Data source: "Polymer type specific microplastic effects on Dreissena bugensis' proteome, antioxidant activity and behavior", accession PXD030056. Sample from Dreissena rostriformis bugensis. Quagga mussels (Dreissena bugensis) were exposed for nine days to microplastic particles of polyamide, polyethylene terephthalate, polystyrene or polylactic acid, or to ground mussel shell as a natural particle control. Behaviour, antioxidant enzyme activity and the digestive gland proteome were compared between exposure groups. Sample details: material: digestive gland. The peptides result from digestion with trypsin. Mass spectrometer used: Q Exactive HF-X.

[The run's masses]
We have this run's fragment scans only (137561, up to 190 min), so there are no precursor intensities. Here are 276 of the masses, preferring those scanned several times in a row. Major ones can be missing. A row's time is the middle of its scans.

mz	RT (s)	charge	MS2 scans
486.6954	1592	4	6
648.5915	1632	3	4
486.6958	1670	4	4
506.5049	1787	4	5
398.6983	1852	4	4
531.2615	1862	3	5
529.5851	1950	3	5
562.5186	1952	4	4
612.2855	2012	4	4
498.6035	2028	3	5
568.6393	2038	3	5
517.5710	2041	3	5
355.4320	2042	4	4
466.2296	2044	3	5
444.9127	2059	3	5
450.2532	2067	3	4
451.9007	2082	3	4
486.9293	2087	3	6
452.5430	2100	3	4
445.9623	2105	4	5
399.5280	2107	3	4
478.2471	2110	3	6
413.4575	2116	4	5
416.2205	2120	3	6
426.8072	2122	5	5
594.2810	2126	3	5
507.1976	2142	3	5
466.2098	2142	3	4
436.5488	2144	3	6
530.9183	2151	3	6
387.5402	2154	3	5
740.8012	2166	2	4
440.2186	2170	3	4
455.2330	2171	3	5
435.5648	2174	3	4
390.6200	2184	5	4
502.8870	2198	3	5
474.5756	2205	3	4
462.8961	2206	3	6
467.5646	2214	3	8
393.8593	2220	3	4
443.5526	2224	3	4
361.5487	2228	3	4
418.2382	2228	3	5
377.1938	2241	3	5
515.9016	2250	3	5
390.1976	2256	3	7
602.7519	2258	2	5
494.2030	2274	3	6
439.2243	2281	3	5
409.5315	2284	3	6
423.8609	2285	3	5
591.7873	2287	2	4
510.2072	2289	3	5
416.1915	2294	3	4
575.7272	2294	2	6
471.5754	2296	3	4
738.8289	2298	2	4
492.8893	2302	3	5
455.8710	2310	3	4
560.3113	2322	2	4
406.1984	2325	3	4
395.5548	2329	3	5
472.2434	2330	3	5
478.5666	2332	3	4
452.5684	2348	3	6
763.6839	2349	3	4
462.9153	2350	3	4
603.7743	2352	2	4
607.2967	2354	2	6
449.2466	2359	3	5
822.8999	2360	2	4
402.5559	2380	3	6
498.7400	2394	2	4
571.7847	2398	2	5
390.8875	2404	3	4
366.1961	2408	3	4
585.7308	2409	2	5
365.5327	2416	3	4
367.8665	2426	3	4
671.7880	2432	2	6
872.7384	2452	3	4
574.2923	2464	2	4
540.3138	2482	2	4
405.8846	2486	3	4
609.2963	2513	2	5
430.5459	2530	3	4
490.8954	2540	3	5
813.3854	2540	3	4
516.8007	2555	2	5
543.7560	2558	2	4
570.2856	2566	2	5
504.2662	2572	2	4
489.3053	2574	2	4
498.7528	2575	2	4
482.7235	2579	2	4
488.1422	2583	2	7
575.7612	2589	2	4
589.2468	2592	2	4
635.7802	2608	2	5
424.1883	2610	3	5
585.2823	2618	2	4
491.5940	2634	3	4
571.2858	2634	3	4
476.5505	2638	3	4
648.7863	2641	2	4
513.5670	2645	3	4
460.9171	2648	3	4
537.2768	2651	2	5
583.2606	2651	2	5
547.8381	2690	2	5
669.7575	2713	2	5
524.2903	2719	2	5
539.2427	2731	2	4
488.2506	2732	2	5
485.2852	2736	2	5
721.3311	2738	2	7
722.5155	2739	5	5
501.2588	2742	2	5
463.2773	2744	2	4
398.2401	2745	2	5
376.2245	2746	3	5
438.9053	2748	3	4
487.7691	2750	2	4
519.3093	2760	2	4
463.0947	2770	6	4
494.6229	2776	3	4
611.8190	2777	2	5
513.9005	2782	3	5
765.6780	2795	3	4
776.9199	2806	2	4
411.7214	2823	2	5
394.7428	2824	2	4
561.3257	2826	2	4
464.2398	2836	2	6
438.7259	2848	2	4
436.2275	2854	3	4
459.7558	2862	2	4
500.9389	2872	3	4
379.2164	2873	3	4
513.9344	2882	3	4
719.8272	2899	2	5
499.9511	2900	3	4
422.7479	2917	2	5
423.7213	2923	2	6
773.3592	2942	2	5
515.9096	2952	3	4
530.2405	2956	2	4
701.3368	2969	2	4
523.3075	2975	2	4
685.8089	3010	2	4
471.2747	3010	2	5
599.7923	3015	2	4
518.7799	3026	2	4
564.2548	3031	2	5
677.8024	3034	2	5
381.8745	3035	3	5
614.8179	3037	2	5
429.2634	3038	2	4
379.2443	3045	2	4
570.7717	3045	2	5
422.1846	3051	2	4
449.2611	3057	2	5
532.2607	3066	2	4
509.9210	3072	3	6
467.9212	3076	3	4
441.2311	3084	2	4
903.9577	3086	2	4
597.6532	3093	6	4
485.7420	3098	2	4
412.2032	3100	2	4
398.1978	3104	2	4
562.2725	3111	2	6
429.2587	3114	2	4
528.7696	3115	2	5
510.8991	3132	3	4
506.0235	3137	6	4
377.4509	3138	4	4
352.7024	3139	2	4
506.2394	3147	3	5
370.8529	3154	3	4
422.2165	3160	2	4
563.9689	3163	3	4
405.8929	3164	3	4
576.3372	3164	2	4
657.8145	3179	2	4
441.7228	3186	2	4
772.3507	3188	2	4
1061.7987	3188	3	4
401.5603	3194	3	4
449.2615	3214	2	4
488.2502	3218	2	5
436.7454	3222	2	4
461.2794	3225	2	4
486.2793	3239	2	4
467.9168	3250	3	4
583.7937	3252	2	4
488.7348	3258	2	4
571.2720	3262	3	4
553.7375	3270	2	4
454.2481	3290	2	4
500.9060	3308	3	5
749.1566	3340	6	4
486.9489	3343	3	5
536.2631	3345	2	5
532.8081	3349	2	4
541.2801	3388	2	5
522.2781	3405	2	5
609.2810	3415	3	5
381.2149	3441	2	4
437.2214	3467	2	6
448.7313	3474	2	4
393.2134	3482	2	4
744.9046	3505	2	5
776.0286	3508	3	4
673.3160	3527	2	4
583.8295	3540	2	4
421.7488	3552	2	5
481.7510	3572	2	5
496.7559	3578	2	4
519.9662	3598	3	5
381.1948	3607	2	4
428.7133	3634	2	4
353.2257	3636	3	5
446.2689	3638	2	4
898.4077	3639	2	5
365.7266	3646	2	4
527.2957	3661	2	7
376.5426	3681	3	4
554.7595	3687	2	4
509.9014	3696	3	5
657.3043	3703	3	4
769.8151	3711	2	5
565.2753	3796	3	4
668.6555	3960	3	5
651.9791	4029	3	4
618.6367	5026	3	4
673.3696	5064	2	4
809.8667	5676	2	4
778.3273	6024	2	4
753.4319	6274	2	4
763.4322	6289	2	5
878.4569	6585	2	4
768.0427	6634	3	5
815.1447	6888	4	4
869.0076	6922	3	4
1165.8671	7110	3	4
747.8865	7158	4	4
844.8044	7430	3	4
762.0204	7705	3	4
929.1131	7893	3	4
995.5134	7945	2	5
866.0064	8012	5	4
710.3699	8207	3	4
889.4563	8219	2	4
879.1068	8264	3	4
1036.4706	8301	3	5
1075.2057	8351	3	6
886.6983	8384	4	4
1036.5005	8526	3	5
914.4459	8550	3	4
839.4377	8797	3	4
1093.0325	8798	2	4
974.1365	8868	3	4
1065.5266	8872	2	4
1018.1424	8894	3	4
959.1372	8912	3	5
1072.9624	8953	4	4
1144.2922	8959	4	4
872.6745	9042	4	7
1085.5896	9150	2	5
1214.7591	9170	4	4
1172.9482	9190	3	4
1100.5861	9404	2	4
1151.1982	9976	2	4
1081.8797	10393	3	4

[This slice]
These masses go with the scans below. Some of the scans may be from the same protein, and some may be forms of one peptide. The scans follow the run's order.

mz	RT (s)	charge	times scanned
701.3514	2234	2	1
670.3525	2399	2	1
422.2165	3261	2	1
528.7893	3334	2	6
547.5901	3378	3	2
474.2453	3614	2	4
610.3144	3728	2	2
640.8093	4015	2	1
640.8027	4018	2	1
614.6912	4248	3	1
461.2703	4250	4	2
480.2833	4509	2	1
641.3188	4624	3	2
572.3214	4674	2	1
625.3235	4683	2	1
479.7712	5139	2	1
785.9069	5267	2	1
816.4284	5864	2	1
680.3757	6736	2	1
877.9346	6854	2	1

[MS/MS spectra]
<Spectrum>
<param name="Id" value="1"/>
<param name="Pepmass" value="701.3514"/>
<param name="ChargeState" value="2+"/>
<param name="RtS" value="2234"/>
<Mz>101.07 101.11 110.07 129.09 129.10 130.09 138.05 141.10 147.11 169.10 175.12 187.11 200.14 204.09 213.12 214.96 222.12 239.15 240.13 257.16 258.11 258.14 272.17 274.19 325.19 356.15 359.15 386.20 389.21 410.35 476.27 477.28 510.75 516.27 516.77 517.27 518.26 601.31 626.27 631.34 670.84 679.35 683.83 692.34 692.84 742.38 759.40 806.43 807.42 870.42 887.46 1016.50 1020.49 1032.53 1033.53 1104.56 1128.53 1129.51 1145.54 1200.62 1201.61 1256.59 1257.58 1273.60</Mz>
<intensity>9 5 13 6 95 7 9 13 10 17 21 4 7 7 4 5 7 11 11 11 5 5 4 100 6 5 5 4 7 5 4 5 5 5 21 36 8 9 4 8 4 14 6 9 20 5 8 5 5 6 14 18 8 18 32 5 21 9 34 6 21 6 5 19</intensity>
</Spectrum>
Assigned peaks: 274.19 [y2], 1145.54 [y9], 175.12 [y1], 1128.53 [b9], 692.84 [precursor-NH3++], 1273.60 [y10], 1016.50 [y8], 887.46 [y7], 240.13 [b2-NH3], 239.15 [b2-H2O], 257.16 [b2], 101.07 [imm Q], 692.34 [precursor-H2O++], 518.26 [y4], 759.40 [y6], 631.34 [y5], 389.21 [y3], 870.42 [y7-NH3], 1256.59 [y10-NH3], 258.11 [internal QE], 742.38 [y6-NH3], 101.11 [a1], 386.20 [b3], 626.27 [b5-NH3]
Interpretation: KQEEQQLEDVR
Certainty: 99%

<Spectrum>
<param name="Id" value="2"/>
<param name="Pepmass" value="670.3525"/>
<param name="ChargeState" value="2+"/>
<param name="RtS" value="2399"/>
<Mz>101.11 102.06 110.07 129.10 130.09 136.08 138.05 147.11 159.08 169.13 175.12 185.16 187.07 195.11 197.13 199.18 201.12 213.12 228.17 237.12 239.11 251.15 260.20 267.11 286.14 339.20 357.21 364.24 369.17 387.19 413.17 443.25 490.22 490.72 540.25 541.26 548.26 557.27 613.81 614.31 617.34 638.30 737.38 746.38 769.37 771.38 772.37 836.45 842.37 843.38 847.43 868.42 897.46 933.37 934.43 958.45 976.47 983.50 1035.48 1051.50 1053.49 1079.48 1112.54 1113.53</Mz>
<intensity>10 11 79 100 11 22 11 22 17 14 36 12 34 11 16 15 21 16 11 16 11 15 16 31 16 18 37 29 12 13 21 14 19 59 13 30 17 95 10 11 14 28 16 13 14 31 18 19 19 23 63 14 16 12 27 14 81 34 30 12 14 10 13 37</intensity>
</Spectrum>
Assigned peaks: 557.27 [y9++], 976.47 [y8], 110.07 [imm H], 847.43 [y7], 1113.53 [y9], 175.12 [y1], 364.24 [b3], 548.26 [y9-H2O++], 199.18 [a2], 958.45 [y8-H2O], 617.34 [y5], 746.38 [y6], 614.31 [y10++ M+1], 102.06 [imm E], 613.81 [y10++]
Interpretation: ILHETEQSLNR
Certainty: 99%

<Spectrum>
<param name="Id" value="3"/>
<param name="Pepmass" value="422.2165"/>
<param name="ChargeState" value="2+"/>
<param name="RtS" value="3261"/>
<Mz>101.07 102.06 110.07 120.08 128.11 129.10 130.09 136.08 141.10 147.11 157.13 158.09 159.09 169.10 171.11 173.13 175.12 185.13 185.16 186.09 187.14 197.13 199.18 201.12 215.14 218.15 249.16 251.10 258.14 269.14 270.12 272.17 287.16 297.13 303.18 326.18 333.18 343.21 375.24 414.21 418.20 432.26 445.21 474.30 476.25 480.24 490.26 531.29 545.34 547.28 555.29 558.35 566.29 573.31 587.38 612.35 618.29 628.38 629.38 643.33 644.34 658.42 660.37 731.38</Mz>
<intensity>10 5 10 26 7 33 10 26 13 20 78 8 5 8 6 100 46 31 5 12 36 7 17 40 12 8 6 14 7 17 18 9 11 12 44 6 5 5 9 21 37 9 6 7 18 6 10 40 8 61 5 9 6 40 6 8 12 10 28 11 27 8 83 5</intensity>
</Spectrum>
Assigned peaks: none made
Interpretation: unassigned

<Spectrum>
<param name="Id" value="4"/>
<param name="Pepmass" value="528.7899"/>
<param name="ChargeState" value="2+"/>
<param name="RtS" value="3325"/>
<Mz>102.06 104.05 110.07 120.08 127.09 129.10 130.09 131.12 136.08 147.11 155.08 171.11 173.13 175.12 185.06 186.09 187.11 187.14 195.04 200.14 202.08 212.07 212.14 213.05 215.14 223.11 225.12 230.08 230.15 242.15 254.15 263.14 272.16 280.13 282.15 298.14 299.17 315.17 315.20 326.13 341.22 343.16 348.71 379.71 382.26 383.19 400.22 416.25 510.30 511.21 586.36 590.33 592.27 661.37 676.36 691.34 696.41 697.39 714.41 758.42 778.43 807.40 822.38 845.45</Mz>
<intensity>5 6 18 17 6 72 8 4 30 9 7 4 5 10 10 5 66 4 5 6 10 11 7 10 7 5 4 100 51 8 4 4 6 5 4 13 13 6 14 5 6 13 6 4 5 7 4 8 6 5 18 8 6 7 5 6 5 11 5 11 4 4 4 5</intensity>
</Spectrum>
Assigned peaks: none made
Interpretation: no peptide assigned

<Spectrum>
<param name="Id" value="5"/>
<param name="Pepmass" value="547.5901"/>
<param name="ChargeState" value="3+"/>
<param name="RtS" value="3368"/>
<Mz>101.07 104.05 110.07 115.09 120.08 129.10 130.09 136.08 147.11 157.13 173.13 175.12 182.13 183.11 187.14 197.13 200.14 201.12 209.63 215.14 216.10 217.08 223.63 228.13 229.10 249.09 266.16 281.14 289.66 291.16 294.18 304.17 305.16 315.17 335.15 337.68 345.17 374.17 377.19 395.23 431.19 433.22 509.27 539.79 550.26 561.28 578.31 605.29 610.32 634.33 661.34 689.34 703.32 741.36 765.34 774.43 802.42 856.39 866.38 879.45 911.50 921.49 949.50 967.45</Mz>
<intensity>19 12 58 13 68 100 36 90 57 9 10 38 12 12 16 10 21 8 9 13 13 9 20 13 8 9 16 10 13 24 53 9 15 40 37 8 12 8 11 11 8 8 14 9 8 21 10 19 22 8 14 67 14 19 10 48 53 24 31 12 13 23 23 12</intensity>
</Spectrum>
Assigned peaks: 129.10 [y1-H2O], 136.08 [imm Y], 120.08 [imm F], 110.07 [imm H], 147.11 [y1], 294.18 [y2], 130.09 [y1-NH3], 856.39 [y7], 610.32 [y5], 101.07 [imm Q], 741.36 [y6], 266.16 [b2], 509.27 [y4], 104.05 [imm M], 395.23 [y3]
Interpretation: HKPMYQDMTNTFK
Certainty: 99%

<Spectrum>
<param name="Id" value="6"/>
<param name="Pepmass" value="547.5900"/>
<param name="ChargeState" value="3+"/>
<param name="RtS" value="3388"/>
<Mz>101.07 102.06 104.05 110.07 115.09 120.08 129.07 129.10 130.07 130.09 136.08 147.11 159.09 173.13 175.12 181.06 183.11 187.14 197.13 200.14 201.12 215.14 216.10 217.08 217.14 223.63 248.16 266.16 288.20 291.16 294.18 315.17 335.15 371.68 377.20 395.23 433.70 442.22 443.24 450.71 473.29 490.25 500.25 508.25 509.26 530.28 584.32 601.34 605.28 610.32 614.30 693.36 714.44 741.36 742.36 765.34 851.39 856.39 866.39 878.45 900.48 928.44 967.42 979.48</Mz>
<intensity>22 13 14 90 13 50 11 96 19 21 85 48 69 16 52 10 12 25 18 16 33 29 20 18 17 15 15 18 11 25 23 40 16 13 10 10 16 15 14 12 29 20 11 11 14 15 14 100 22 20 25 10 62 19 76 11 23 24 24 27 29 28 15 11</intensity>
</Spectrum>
The same precursor as scan 5 and at about the same time. Recurring here: that scan's b2, y1, y2, y3, y5, y6 and y7.
Assigned peaks: 129.10 [y1-H2O], 110.07 [imm H], 136.08 [imm Y], 120.08 [imm F], 147.11 [y1], 856.39 [y7], 294.18 [y2], 101.07 [imm Q], 130.09 [y1-NH3], 610.32 [y5], 741.36 [y6], 266.16 [b2], 967.42 [y8-NH3], 104.05 [imm M], 450.71 [b7++], 395.23 [y3]
Interpretation: HKPMYQDMTNTFK
Certainty: 99%

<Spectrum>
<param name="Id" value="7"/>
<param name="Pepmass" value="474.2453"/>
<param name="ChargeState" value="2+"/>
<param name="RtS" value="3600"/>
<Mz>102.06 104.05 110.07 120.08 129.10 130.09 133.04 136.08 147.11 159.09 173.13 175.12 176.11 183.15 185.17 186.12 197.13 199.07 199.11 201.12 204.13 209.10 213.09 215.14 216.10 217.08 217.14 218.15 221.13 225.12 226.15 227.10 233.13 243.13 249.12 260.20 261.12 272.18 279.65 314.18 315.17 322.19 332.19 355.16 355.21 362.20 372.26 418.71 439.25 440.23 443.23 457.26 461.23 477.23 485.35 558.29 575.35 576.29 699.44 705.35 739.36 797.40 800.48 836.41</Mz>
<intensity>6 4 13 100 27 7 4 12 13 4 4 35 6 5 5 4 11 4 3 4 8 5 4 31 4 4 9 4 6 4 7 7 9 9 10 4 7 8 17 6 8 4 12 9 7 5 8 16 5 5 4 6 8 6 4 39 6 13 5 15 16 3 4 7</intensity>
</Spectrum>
Assigned peaks: 558.29 [b5], 215.14 [a2], 129.10 [y1-H2O], 705.35 [y7], 147.11 [y1], 243.13 [b2], 204.13 [y2], 461.23 [y5], 130.09 [y1-NH3], 102.06 [a1], 225.12 [b2-H2O], 443.23 [y5-H2O], 104.05 [imm M], 186.12 [y2-H2O]
Interpretation: EIMIADAGK
Certainty: 75%

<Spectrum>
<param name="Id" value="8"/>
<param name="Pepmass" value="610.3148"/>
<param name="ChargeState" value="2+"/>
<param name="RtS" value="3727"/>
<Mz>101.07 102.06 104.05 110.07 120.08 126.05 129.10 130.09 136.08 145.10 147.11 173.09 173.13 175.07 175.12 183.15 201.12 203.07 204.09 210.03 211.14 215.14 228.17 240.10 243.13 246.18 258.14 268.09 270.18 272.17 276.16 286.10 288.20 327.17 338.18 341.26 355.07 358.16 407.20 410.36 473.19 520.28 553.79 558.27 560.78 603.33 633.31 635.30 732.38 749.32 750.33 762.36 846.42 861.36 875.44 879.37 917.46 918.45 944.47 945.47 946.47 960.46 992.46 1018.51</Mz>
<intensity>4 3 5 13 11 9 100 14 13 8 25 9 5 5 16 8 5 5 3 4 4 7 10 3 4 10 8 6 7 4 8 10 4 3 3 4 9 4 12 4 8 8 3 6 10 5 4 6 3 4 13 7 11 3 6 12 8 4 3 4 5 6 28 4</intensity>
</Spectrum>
Assigned peaks: 129.10 [y1-H2O], 992.46 [y8], 147.11 [y1], 130.09 [y1-NH3], 750.33 [y6], 407.20 [y3], 879.37 [y7], 560.78 [y9++], 228.17 [b2], 520.28 [y4], 276.16 [y2], 473.19 [internal LEDD], 258.14 [y2-H2O], 635.30 [y5], 104.05 [imm M], 341.26 [b3], 211.14 [b2-NH3], 358.16 [internal LED], 944.47 [b8], 102.06 [imm E], 861.36 [y7-H2O]
Interpretation: VKLEDDIMEK
Certainty: 99%

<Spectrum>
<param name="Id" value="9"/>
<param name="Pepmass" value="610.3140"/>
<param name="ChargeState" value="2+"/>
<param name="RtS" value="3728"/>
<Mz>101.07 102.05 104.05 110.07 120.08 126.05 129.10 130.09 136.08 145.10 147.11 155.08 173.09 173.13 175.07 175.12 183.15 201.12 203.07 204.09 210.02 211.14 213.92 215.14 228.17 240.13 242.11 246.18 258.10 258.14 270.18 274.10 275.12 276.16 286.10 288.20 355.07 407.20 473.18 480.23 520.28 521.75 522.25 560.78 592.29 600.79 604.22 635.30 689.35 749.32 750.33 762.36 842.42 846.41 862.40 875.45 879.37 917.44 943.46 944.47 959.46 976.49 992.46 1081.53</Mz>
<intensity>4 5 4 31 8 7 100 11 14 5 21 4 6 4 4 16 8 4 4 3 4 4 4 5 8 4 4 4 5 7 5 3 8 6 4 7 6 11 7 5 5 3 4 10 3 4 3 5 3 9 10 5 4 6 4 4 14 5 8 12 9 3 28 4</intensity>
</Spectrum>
The same precursor as scan 8 and at about the same time. Recurring here: that scan's y2, y3, y4, y5, y6, y7, y8 and y9++.
Assigned peaks: 129.10 [y1-H2O], 992.46 [y8], 147.11 [y1], 879.37 [y7], 944.47 [b8], 407.20 [y3], 130.09 [y1-NH3], 750.33 [y6], 560.78 [y9++], 228.17 [b2], 258.14 [y2-H2O], 473.18 [internal LEDD], 276.16 [y2], 520.28 [y4], 102.05 [imm E], 635.30 [y5], 211.14 [b2-NH3], 104.05 [imm M]
Interpretation: VKLEDDIMEK
Certainty: 99%

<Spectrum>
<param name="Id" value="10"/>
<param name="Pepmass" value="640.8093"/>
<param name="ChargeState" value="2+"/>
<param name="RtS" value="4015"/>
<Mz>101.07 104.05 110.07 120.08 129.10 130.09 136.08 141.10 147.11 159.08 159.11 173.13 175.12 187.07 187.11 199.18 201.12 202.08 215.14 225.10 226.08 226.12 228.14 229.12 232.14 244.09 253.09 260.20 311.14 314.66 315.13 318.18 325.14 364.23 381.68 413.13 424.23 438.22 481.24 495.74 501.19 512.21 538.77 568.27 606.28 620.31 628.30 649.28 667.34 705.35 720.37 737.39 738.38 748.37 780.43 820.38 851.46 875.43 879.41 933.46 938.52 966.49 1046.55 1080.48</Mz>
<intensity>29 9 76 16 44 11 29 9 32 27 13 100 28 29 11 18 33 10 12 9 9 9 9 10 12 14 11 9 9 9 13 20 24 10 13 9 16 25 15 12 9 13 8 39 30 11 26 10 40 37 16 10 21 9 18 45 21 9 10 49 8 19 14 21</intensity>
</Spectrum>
Assigned peaks: 173.13 [a2], 129.10 [y1-H2O], 201.12 [b2], 147.11 [y1], 101.07 [imm Q], 1080.48 [y9], 130.09 [y1-NH3], 620.31 [y5], 879.41 [y7], 104.05 [imm M], 748.37 [y6], 260.20 [y2]
Interpretation: SISNMQNDMIK
Certainty: 90%

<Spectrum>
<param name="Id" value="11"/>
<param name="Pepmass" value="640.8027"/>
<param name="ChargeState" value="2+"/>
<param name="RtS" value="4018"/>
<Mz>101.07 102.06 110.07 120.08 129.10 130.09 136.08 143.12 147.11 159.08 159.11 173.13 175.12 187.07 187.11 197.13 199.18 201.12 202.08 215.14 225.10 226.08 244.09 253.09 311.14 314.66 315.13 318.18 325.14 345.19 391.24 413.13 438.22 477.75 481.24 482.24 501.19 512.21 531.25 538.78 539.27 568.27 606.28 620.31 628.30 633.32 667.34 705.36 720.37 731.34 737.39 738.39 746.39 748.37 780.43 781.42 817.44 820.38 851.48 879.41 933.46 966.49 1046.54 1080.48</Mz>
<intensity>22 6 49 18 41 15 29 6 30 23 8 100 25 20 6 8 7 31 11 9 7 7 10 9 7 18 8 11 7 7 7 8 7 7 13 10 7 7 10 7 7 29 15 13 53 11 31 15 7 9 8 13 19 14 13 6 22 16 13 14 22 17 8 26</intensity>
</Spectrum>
Same precursor as scan 10 and at about the same time. Recurring here: that scan's b2, y1, y5, y6, y7 and y9.
Assigned peaks: 173.13 [a2], 129.10 [y1-H2O], 201.12 [b2], 147.11 [y1], 1080.48 [y9], 101.07 [imm Q], 130.09 [y1-NH3], 748.37 [y6], 879.41 [y7], 620.31 [y5], 731.34 [y6-NH3], 391.24 [y3]
Interpretation: SISNMQNDMIK
Certainty: 99%

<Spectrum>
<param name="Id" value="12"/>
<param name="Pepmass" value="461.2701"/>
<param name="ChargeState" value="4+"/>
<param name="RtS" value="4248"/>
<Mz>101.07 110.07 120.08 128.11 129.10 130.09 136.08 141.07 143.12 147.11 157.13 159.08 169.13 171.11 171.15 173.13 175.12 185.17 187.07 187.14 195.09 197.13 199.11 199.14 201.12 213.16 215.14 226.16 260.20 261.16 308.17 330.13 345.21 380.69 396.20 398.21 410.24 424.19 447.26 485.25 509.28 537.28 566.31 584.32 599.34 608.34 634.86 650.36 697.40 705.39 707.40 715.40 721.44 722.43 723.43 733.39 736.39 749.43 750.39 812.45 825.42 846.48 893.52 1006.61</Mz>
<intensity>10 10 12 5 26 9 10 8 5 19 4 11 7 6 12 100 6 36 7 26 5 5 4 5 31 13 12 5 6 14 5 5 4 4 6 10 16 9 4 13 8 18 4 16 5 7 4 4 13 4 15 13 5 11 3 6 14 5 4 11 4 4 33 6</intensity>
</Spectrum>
Assigned peaks: 173.13 [a2], 185.17 [internal VI-CO], 893.52 [y9], 201.12 [b2], 129.10 [y1-H2O], 187.14 [internal IT-CO], 147.11 [y1], 584.32 [y6], 261.16 [y3], 213.16 [internal VI], 485.25 [y5], 715.40 [y14++], 697.40 [y7], 215.14 [internal IT], 171.15 [internal VV-CO], 110.07 [imm H], 398.21 [y4], 101.07 [imm Q], 424.19 [internal TQGH], 130.09 [y1-NH3], 169.13 [internal PV-CO], 1006.61 [y10], 308.17 [internal GHL], 195.09 [internal GH], 199.14 [internal VV], 197.13 [internal PV], 447.26 [y9++], 566.31 [y6-H2O]
Interpretation: TVVITQGHLPVIVSHGGK
Certainty: 99%

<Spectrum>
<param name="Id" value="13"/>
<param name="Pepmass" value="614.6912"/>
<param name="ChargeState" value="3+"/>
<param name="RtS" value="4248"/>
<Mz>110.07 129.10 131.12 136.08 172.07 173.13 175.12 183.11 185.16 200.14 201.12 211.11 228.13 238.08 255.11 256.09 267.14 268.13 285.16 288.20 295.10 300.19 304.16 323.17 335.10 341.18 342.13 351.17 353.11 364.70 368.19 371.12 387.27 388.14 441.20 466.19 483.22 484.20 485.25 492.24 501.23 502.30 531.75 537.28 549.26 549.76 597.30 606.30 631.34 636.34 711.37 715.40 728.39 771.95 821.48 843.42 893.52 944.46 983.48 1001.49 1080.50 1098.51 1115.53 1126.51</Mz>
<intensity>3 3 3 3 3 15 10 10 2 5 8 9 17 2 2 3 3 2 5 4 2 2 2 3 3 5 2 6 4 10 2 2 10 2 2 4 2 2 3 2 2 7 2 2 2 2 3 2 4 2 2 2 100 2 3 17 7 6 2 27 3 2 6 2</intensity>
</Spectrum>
The same neutral mass as scan 12, in a different charge state and at about the same time. Recurring here: scan 12's b2, y5, y9 and y14++.
Assigned peaks: 173.13 [a2], 183.11 [b2-H2O], 201.12 [b2], 893.52 [y9], 821.48 [y16++], 129.10 [y1-H2O], 485.25 [y5], 110.07 [imm H], 771.95 [y15++], 715.40 [y14++], 300.19 [b3]
Interpretation: TVVITQGHLPVIVSHGGK
Certainty: 90%
Further peaks fit a co-eluting peptide: LNGTDPEDVIR (2+, m/z 614.81): 175.12 [y1], 228.13 [b2], 285.16 [b3], 288.20 [y2], 387.27 [y3], 501.23 [b5], 502.30 [y4], 631.34 [y5], 728.39 [y6], 843.42 [y7], 1001.49 [y9], 1115.53 [y10]

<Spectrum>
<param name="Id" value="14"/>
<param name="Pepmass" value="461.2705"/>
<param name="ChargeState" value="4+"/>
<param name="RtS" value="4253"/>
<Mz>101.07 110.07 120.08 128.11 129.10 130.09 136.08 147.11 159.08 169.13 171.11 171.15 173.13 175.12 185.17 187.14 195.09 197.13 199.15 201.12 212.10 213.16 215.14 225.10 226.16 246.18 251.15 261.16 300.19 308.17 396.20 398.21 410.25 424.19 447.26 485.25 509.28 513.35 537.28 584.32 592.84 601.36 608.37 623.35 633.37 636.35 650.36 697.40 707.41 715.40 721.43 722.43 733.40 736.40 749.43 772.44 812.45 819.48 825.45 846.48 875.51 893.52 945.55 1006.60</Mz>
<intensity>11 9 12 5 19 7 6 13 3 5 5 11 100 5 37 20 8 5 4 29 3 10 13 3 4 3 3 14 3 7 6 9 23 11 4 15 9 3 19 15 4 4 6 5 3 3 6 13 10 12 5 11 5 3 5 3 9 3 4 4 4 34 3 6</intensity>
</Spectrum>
Same neutral mass as scan 13, at another charge and at about the same time. Recurring here: that scan's b2, b3, y5, y9 and y14++.
Assigned peaks: 173.13 [a2], 185.17 [internal VI-CO], 893.52 [y9], 201.12 [b2], 187.14 [internal IT-CO], 129.10 [y1-H2O], 584.32 [y6], 485.25 [y5], 261.16 [y3], 215.14 [internal IT], 697.40 [y7], 147.11 [y1], 715.40 [y14++], 101.07 [imm Q], 424.19 [internal TQGH], 171.15 [internal VV-CO], 213.16 [internal VI], 110.07 [imm H], 398.21 [y4], 195.09 [internal GH], 130.09 [y1-NH3], 308.17 [internal GHL], 1006.60 [y10], 197.13 [internal PV], 169.13 [internal PV-CO], 447.26 [y9++], 199.15 [internal VV], 875.51 [y9-H2O], 225.10 [internal SH], 300.19 [b3], 251.15 [internal HL]
Interpretation: TVVITQGHLPVIVSHGGK
Certainty: 99%

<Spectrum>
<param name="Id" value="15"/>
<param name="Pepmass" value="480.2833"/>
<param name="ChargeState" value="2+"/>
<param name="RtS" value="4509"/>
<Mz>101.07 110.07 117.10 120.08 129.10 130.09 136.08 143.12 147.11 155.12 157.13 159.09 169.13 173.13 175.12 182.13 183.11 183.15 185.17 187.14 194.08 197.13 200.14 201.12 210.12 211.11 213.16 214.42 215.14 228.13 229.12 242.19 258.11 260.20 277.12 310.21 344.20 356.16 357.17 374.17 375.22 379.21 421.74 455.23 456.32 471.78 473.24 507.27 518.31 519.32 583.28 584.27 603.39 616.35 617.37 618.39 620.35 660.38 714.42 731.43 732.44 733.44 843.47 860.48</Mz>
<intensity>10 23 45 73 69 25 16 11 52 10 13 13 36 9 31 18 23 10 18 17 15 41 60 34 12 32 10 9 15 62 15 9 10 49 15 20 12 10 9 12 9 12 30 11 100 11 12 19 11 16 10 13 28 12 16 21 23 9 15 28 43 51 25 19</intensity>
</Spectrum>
Assigned peaks: 456.32 [y4], 120.08 [imm F], 129.10 [y1-H2O], 228.13 [b2], 200.14 [a2], 147.11 [y1], 260.20 [y2], 197.13 [internal PV], 169.13 [internal PV-CO], 211.11 [b2-NH3], 421.74 [y7-H2O++], 603.39 [y5], 130.09 [y1-NH3], 843.47 [y7-NH3], 310.21 [internal PVI], 860.48 [y7], 185.17 [internal VI-CO], 714.42 [y6-H2O], 277.12 [internal EF], 584.27 [b5-NH3], 344.20 [internal FPV], 210.12 [b2-H2O], 473.24 [internal EFPV], 374.17 [internal EFP], 258.11 [internal QE], 583.28 [b5-H2O], 101.07 [imm Q], 213.16 [internal VI], 356.16 [internal EFP-H2O], 357.17 [b3], 242.19 [y2-H2O]
Interpretation: VQEFPVIK
Certainty: 99%

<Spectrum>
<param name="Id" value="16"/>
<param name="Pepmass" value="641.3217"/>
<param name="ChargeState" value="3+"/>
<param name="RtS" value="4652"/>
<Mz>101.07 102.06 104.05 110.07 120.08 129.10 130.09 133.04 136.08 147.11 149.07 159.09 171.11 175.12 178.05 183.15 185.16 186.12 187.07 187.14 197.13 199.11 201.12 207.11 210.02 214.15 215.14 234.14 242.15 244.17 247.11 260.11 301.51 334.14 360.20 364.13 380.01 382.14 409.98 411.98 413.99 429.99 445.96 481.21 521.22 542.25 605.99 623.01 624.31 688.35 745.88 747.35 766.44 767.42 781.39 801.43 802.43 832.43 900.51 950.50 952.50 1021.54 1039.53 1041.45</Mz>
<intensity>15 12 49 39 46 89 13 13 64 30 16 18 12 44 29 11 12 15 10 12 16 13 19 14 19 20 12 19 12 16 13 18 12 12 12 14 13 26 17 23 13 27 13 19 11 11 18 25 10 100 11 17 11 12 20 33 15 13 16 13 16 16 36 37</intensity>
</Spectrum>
Assigned peaks: 136.08 [imm Y], 104.05 [imm M], 175.12 [y1], 110.07 [imm H], 1039.53 [y9], 781.39 [y15++], 260.11 [b2], 1021.54 [y9-H2O], 952.50 [y8], 101.07 [imm Q], 766.44 [y6], 745.88 [y14++]
Interpretation: MQTAGVTGHSADYTTILR
Certainty: 90%

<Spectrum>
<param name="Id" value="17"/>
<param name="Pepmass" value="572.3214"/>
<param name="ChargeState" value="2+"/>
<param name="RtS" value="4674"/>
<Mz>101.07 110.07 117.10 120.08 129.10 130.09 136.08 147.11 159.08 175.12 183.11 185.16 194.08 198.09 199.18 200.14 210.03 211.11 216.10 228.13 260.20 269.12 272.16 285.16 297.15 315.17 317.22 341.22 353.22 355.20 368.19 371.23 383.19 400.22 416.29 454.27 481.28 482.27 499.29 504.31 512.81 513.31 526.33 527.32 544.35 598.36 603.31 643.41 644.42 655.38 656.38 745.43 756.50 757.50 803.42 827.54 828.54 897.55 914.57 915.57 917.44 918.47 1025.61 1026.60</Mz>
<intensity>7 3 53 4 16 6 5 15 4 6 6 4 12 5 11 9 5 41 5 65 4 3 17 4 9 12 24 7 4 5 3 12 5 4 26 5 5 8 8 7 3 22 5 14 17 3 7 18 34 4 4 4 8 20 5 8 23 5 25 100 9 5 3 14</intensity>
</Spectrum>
Assigned peaks: 199.18 [a2], 603.31 [y5], 341.22 [b3], 175.12 [y1], 803.42 [y7]
Interpretation: LLNSLVEAER
Certainty: 70%
Competing matches: LNLSLVEAER 20%
Further peaks fit a co-eluting peptide: VQSALVQVGLK (2+, m/z 571.35): 147.11 [y1], 228.13 [b2], 260.20 [y2], 315.17 [b3], 317.22 [y3], 416.29 [y4], 499.29 [b5], 544.35 [y5], 598.36 [b6], 643.41 [y6], 756.50 [y7], 827.54 [y8], 914.57 [y9]

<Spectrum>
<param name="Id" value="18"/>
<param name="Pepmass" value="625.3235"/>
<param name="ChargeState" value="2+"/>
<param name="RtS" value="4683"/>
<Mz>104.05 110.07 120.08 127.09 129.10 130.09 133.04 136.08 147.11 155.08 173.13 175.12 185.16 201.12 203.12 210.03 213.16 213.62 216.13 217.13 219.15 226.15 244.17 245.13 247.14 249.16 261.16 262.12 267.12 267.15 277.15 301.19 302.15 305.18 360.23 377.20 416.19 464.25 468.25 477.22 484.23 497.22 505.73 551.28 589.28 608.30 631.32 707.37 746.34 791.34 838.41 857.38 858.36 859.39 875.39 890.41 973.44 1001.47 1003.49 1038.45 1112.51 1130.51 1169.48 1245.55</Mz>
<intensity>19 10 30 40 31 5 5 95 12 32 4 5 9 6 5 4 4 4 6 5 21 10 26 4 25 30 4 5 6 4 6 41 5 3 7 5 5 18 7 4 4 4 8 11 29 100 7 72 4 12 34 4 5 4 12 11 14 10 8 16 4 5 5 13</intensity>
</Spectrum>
Assigned peaks: 129.10 [y1-H2O], 120.08 [imm F], 589.28 [y5], 247.14 [b2], 219.15 [a2], 791.34 [y7], 147.11 [y1], 890.41 [y8], 1003.49 [y9], 360.23 [b3], 377.20 [y3], 130.09 [y1-NH3]
Interpretation: VFLVSDPDTEK
Certainty: 90%

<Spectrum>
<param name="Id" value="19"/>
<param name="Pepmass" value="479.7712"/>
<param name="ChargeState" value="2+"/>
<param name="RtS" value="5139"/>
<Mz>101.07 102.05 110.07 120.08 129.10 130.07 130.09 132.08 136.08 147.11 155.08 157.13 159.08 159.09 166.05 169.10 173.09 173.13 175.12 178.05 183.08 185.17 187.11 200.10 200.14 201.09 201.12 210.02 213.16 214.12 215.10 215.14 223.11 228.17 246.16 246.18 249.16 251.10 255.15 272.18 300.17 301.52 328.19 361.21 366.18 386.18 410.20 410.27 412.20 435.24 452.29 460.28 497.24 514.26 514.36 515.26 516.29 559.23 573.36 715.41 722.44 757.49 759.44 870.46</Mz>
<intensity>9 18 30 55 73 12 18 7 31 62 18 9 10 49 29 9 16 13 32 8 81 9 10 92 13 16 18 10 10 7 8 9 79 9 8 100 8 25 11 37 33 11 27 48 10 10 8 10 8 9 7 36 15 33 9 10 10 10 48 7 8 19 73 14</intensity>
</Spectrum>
Assigned peaks: 246.18 [y2], 200.10 [b2], 183.08 [b2-NH3], 129.10 [y1-H2O], 759.44 [y6], 147.11 [y1], 159.09 [imm W], 573.36 [y5], 361.21 [y3], 272.18 [internal WL-CO], 460.28 [y4], 514.26 [internal WLVD], 300.17 [internal WL], 328.19 [internal LVD], 130.09 [y1-NH3], 187.11 [internal VD-CO], 386.18 [b3], 213.16 [internal LV], 228.17 [y2-H2O], 101.07 [imm Q], 435.24 [y7-H2O++], 185.17 [internal LV-CO], 215.10 [internal VD]
Interpretation: AQWLVDVK
Certainty: 99%

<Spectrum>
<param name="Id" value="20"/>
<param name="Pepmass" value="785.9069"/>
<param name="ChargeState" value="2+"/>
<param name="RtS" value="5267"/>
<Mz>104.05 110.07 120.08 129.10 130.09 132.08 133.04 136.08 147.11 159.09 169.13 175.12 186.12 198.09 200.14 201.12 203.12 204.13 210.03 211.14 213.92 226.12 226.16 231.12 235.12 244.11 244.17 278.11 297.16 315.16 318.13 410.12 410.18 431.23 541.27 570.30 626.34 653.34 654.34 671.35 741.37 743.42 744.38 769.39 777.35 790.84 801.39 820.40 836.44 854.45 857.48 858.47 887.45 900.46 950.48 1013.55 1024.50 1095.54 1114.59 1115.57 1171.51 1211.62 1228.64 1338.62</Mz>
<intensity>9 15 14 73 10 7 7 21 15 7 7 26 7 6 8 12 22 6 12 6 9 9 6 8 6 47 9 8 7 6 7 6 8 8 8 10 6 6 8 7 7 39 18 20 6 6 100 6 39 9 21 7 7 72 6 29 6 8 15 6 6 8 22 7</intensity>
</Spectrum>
Assigned peaks: 801.39 [y8], 900.46 [y9], 244.11 [b2], 1013.55 [y10], 175.12 [y1], 1228.64 [y12], 744.38 [y7], 1114.59 [y11], 1211.62 [y12-NH3], 431.23 [y4], 159.09 [imm W], 297.16 [internal VNT-H2O], 671.35 [b6], 315.16 [internal VNT], 653.34 [b6-H2O]
Interpretation: GWVNTLVGGQQQGAR
Certainty: 99%

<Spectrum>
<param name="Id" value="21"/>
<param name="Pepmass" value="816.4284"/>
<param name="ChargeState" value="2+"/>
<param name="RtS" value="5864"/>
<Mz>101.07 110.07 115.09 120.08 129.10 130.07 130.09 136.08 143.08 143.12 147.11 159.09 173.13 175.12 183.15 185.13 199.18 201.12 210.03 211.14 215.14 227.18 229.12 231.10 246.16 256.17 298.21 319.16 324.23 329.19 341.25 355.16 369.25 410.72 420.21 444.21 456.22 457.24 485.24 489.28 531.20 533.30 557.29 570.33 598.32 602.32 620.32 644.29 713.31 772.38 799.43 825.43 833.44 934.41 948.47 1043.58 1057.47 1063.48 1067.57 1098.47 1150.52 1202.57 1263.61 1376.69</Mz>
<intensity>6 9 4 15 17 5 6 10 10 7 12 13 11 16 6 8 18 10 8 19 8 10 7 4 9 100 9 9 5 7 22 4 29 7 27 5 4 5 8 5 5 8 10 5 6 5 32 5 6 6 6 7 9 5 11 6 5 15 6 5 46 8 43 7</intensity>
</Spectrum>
Assigned peaks: none made
Interpretation: unidentified

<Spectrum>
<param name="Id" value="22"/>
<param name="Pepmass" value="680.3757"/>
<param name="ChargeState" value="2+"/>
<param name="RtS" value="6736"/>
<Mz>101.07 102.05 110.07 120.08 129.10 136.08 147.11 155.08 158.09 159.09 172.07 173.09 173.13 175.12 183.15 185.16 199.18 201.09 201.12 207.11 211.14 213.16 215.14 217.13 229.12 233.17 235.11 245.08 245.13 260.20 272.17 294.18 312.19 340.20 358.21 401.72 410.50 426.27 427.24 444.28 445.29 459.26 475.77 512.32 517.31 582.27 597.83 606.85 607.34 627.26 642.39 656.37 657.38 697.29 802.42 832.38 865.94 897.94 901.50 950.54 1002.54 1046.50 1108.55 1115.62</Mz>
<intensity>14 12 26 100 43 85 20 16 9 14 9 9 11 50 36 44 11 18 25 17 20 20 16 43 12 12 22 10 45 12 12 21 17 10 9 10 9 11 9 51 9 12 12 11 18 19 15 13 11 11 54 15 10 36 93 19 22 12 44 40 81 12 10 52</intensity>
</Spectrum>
Assigned peaks: 120.08 [imm F], 802.42 [y7], 1002.54 [y9], 642.39 [y6], 1115.62 [y10], 175.12 [y1], 245.13 [b2], 901.50 [y8], 185.16 [internal VL-CO], 217.13 [a2], 183.15 [internal PL-CO], 201.12 [internal TV], 294.18 [internal PLT-H2O], 211.14 [internal PL], 213.16 [internal VL], 312.19 [internal PLT], 215.14 [internal LT], 597.83 [y11-H2O++], 606.85 [y11++], 459.26 [b4], 173.13 [internal TV-CO], 340.20 [b3-H2O], 401.72 [y7++], 358.21 [b3], 158.09 [y1-NH3]
Interpretation: FPLTVC[+57.0215]PSAVLR
Certainty: 99%

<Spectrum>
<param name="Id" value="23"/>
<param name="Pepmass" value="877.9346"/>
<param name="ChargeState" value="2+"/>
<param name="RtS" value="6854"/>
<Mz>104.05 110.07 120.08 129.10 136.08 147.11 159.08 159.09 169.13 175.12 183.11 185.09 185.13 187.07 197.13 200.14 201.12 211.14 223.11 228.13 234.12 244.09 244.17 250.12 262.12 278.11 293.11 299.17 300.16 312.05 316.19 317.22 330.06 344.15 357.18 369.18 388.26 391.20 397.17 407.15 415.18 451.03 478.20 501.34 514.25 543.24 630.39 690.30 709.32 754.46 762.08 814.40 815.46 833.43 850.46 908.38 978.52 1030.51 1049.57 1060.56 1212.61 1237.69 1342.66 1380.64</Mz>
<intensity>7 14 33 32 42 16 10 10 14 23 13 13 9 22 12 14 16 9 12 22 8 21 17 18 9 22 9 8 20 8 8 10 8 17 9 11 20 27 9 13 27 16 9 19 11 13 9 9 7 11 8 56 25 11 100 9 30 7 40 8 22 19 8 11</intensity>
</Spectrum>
Assigned peaks: 136.08 [imm Y], 1049.57 [y10], 129.10 [y1-H2O], 978.52 [y9], 815.46 [y8], 187.07 [b2], 1212.61 [y11], 388.26 [y4], 300.16 [b3], 501.34 [y5], 147.11 [y1], 543.24 [b5], 407.15 [internal NEY], 159.08 [a2], 317.22 [y3], 630.39 [y6], 357.18 [internal LNE], 397.17 [b4-NH3], 299.17 [internal ALN]
Interpretation: DALNEYAYNAEIAGLK
Certainty: 99%

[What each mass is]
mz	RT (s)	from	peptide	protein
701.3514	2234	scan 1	KQEEQQLEDVR	Coiled-coil domain-containing protein 40 (A0A9D4RA50)
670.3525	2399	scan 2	ILHETEQSLNR	Coiled-coil domain-containing protein 40 (A0A9D4RA50)
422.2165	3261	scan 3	unassigned	-
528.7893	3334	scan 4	unassigned	-
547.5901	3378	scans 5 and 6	HKPMYQDMTNTFK	Adenosine kinase (A0A9D4LPI6)
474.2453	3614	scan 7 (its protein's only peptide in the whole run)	EIMIADAGK (uncertain)	Uncharacterized protein (A0A9D4IAR0), if the peptide is right (rests on one peptide)
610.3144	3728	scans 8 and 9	VKLEDDIMEK	Coiled-coil domain-containing protein 40 (A0A9D4RA50)
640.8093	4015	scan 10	SISNMQNDMIK	Coiled-coil domain-containing protein 40 (A0A9D4RA50)
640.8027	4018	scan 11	SISNMQNDMIK	Coiled-coil domain-containing protein 40 (A0A9D4RA50)
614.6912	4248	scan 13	TVVITQGHLPVIVSHGGK	Adenosine kinase (A0A9D4LPI6)
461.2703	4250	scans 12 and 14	TVVITQGHLPVIVSHGGK	Adenosine kinase (A0A9D4LPI6)
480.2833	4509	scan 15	VQEFPVIK	Adenosine kinase (A0A9D4LPI6)
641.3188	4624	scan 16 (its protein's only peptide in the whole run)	MQTAGVTGHSADYTTILR	Mitochondrial coenzyme A transporter SLC25A42 (A0A9D4LLJ8) (rests on one peptide)
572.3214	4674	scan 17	LLNSLVEAER (uncertain)	Coiled-coil domain-containing protein 40 (A0A9D4RA50), if the peptide is right
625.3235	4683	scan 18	VFLVSDPDTEK	Insulin-degrading enzyme (A0A9D4EV98)
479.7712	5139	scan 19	AQWLVDVK	Adenosine kinase (A0A9D4LPI6)
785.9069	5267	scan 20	GWVNTLVGGQQQGAR	Insulin-degrading enzyme (A0A9D4EV98)
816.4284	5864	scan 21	unassigned	-
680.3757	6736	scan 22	FPLTVC[+57.0215]PSAVLR	Adenosine kinase (A0A9D4LPI6)
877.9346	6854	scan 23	DALNEYAYNAEIAGLK	Insulin-degrading enzyme (A0A9D4EV98)

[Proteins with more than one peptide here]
- Scans 1, 2, 8, 9, 10 and 11: 4 peptides of Coiled-coil domain-containing protein 40 (DPMN_023679, A0A9D4RA50, Dreissena polymorpha). These scans cover residues 268-278, 497-507, 534-543 and 740-750 of its 1050 residues. Scan 17 may belong here too.
- Scans 5, 6, 12, 13, 14, 15, 19 and 22: 5 peptides of Adenosine kinase (DPMN_025566, A0A9D4LPI6, Dreissena polymorpha). These scans cover residues 71-83, 100-107, 195-206 and 286-311 of its 370 residues.
- Scans 18, 20 and 23: 3 peptides of Insulin-degrading enzyme (DPMN_165406, A0A9D4EV98, Dreissena polymorpha). These scans cover residues 34-44, 313-327 and 561-576 of its 747 residues.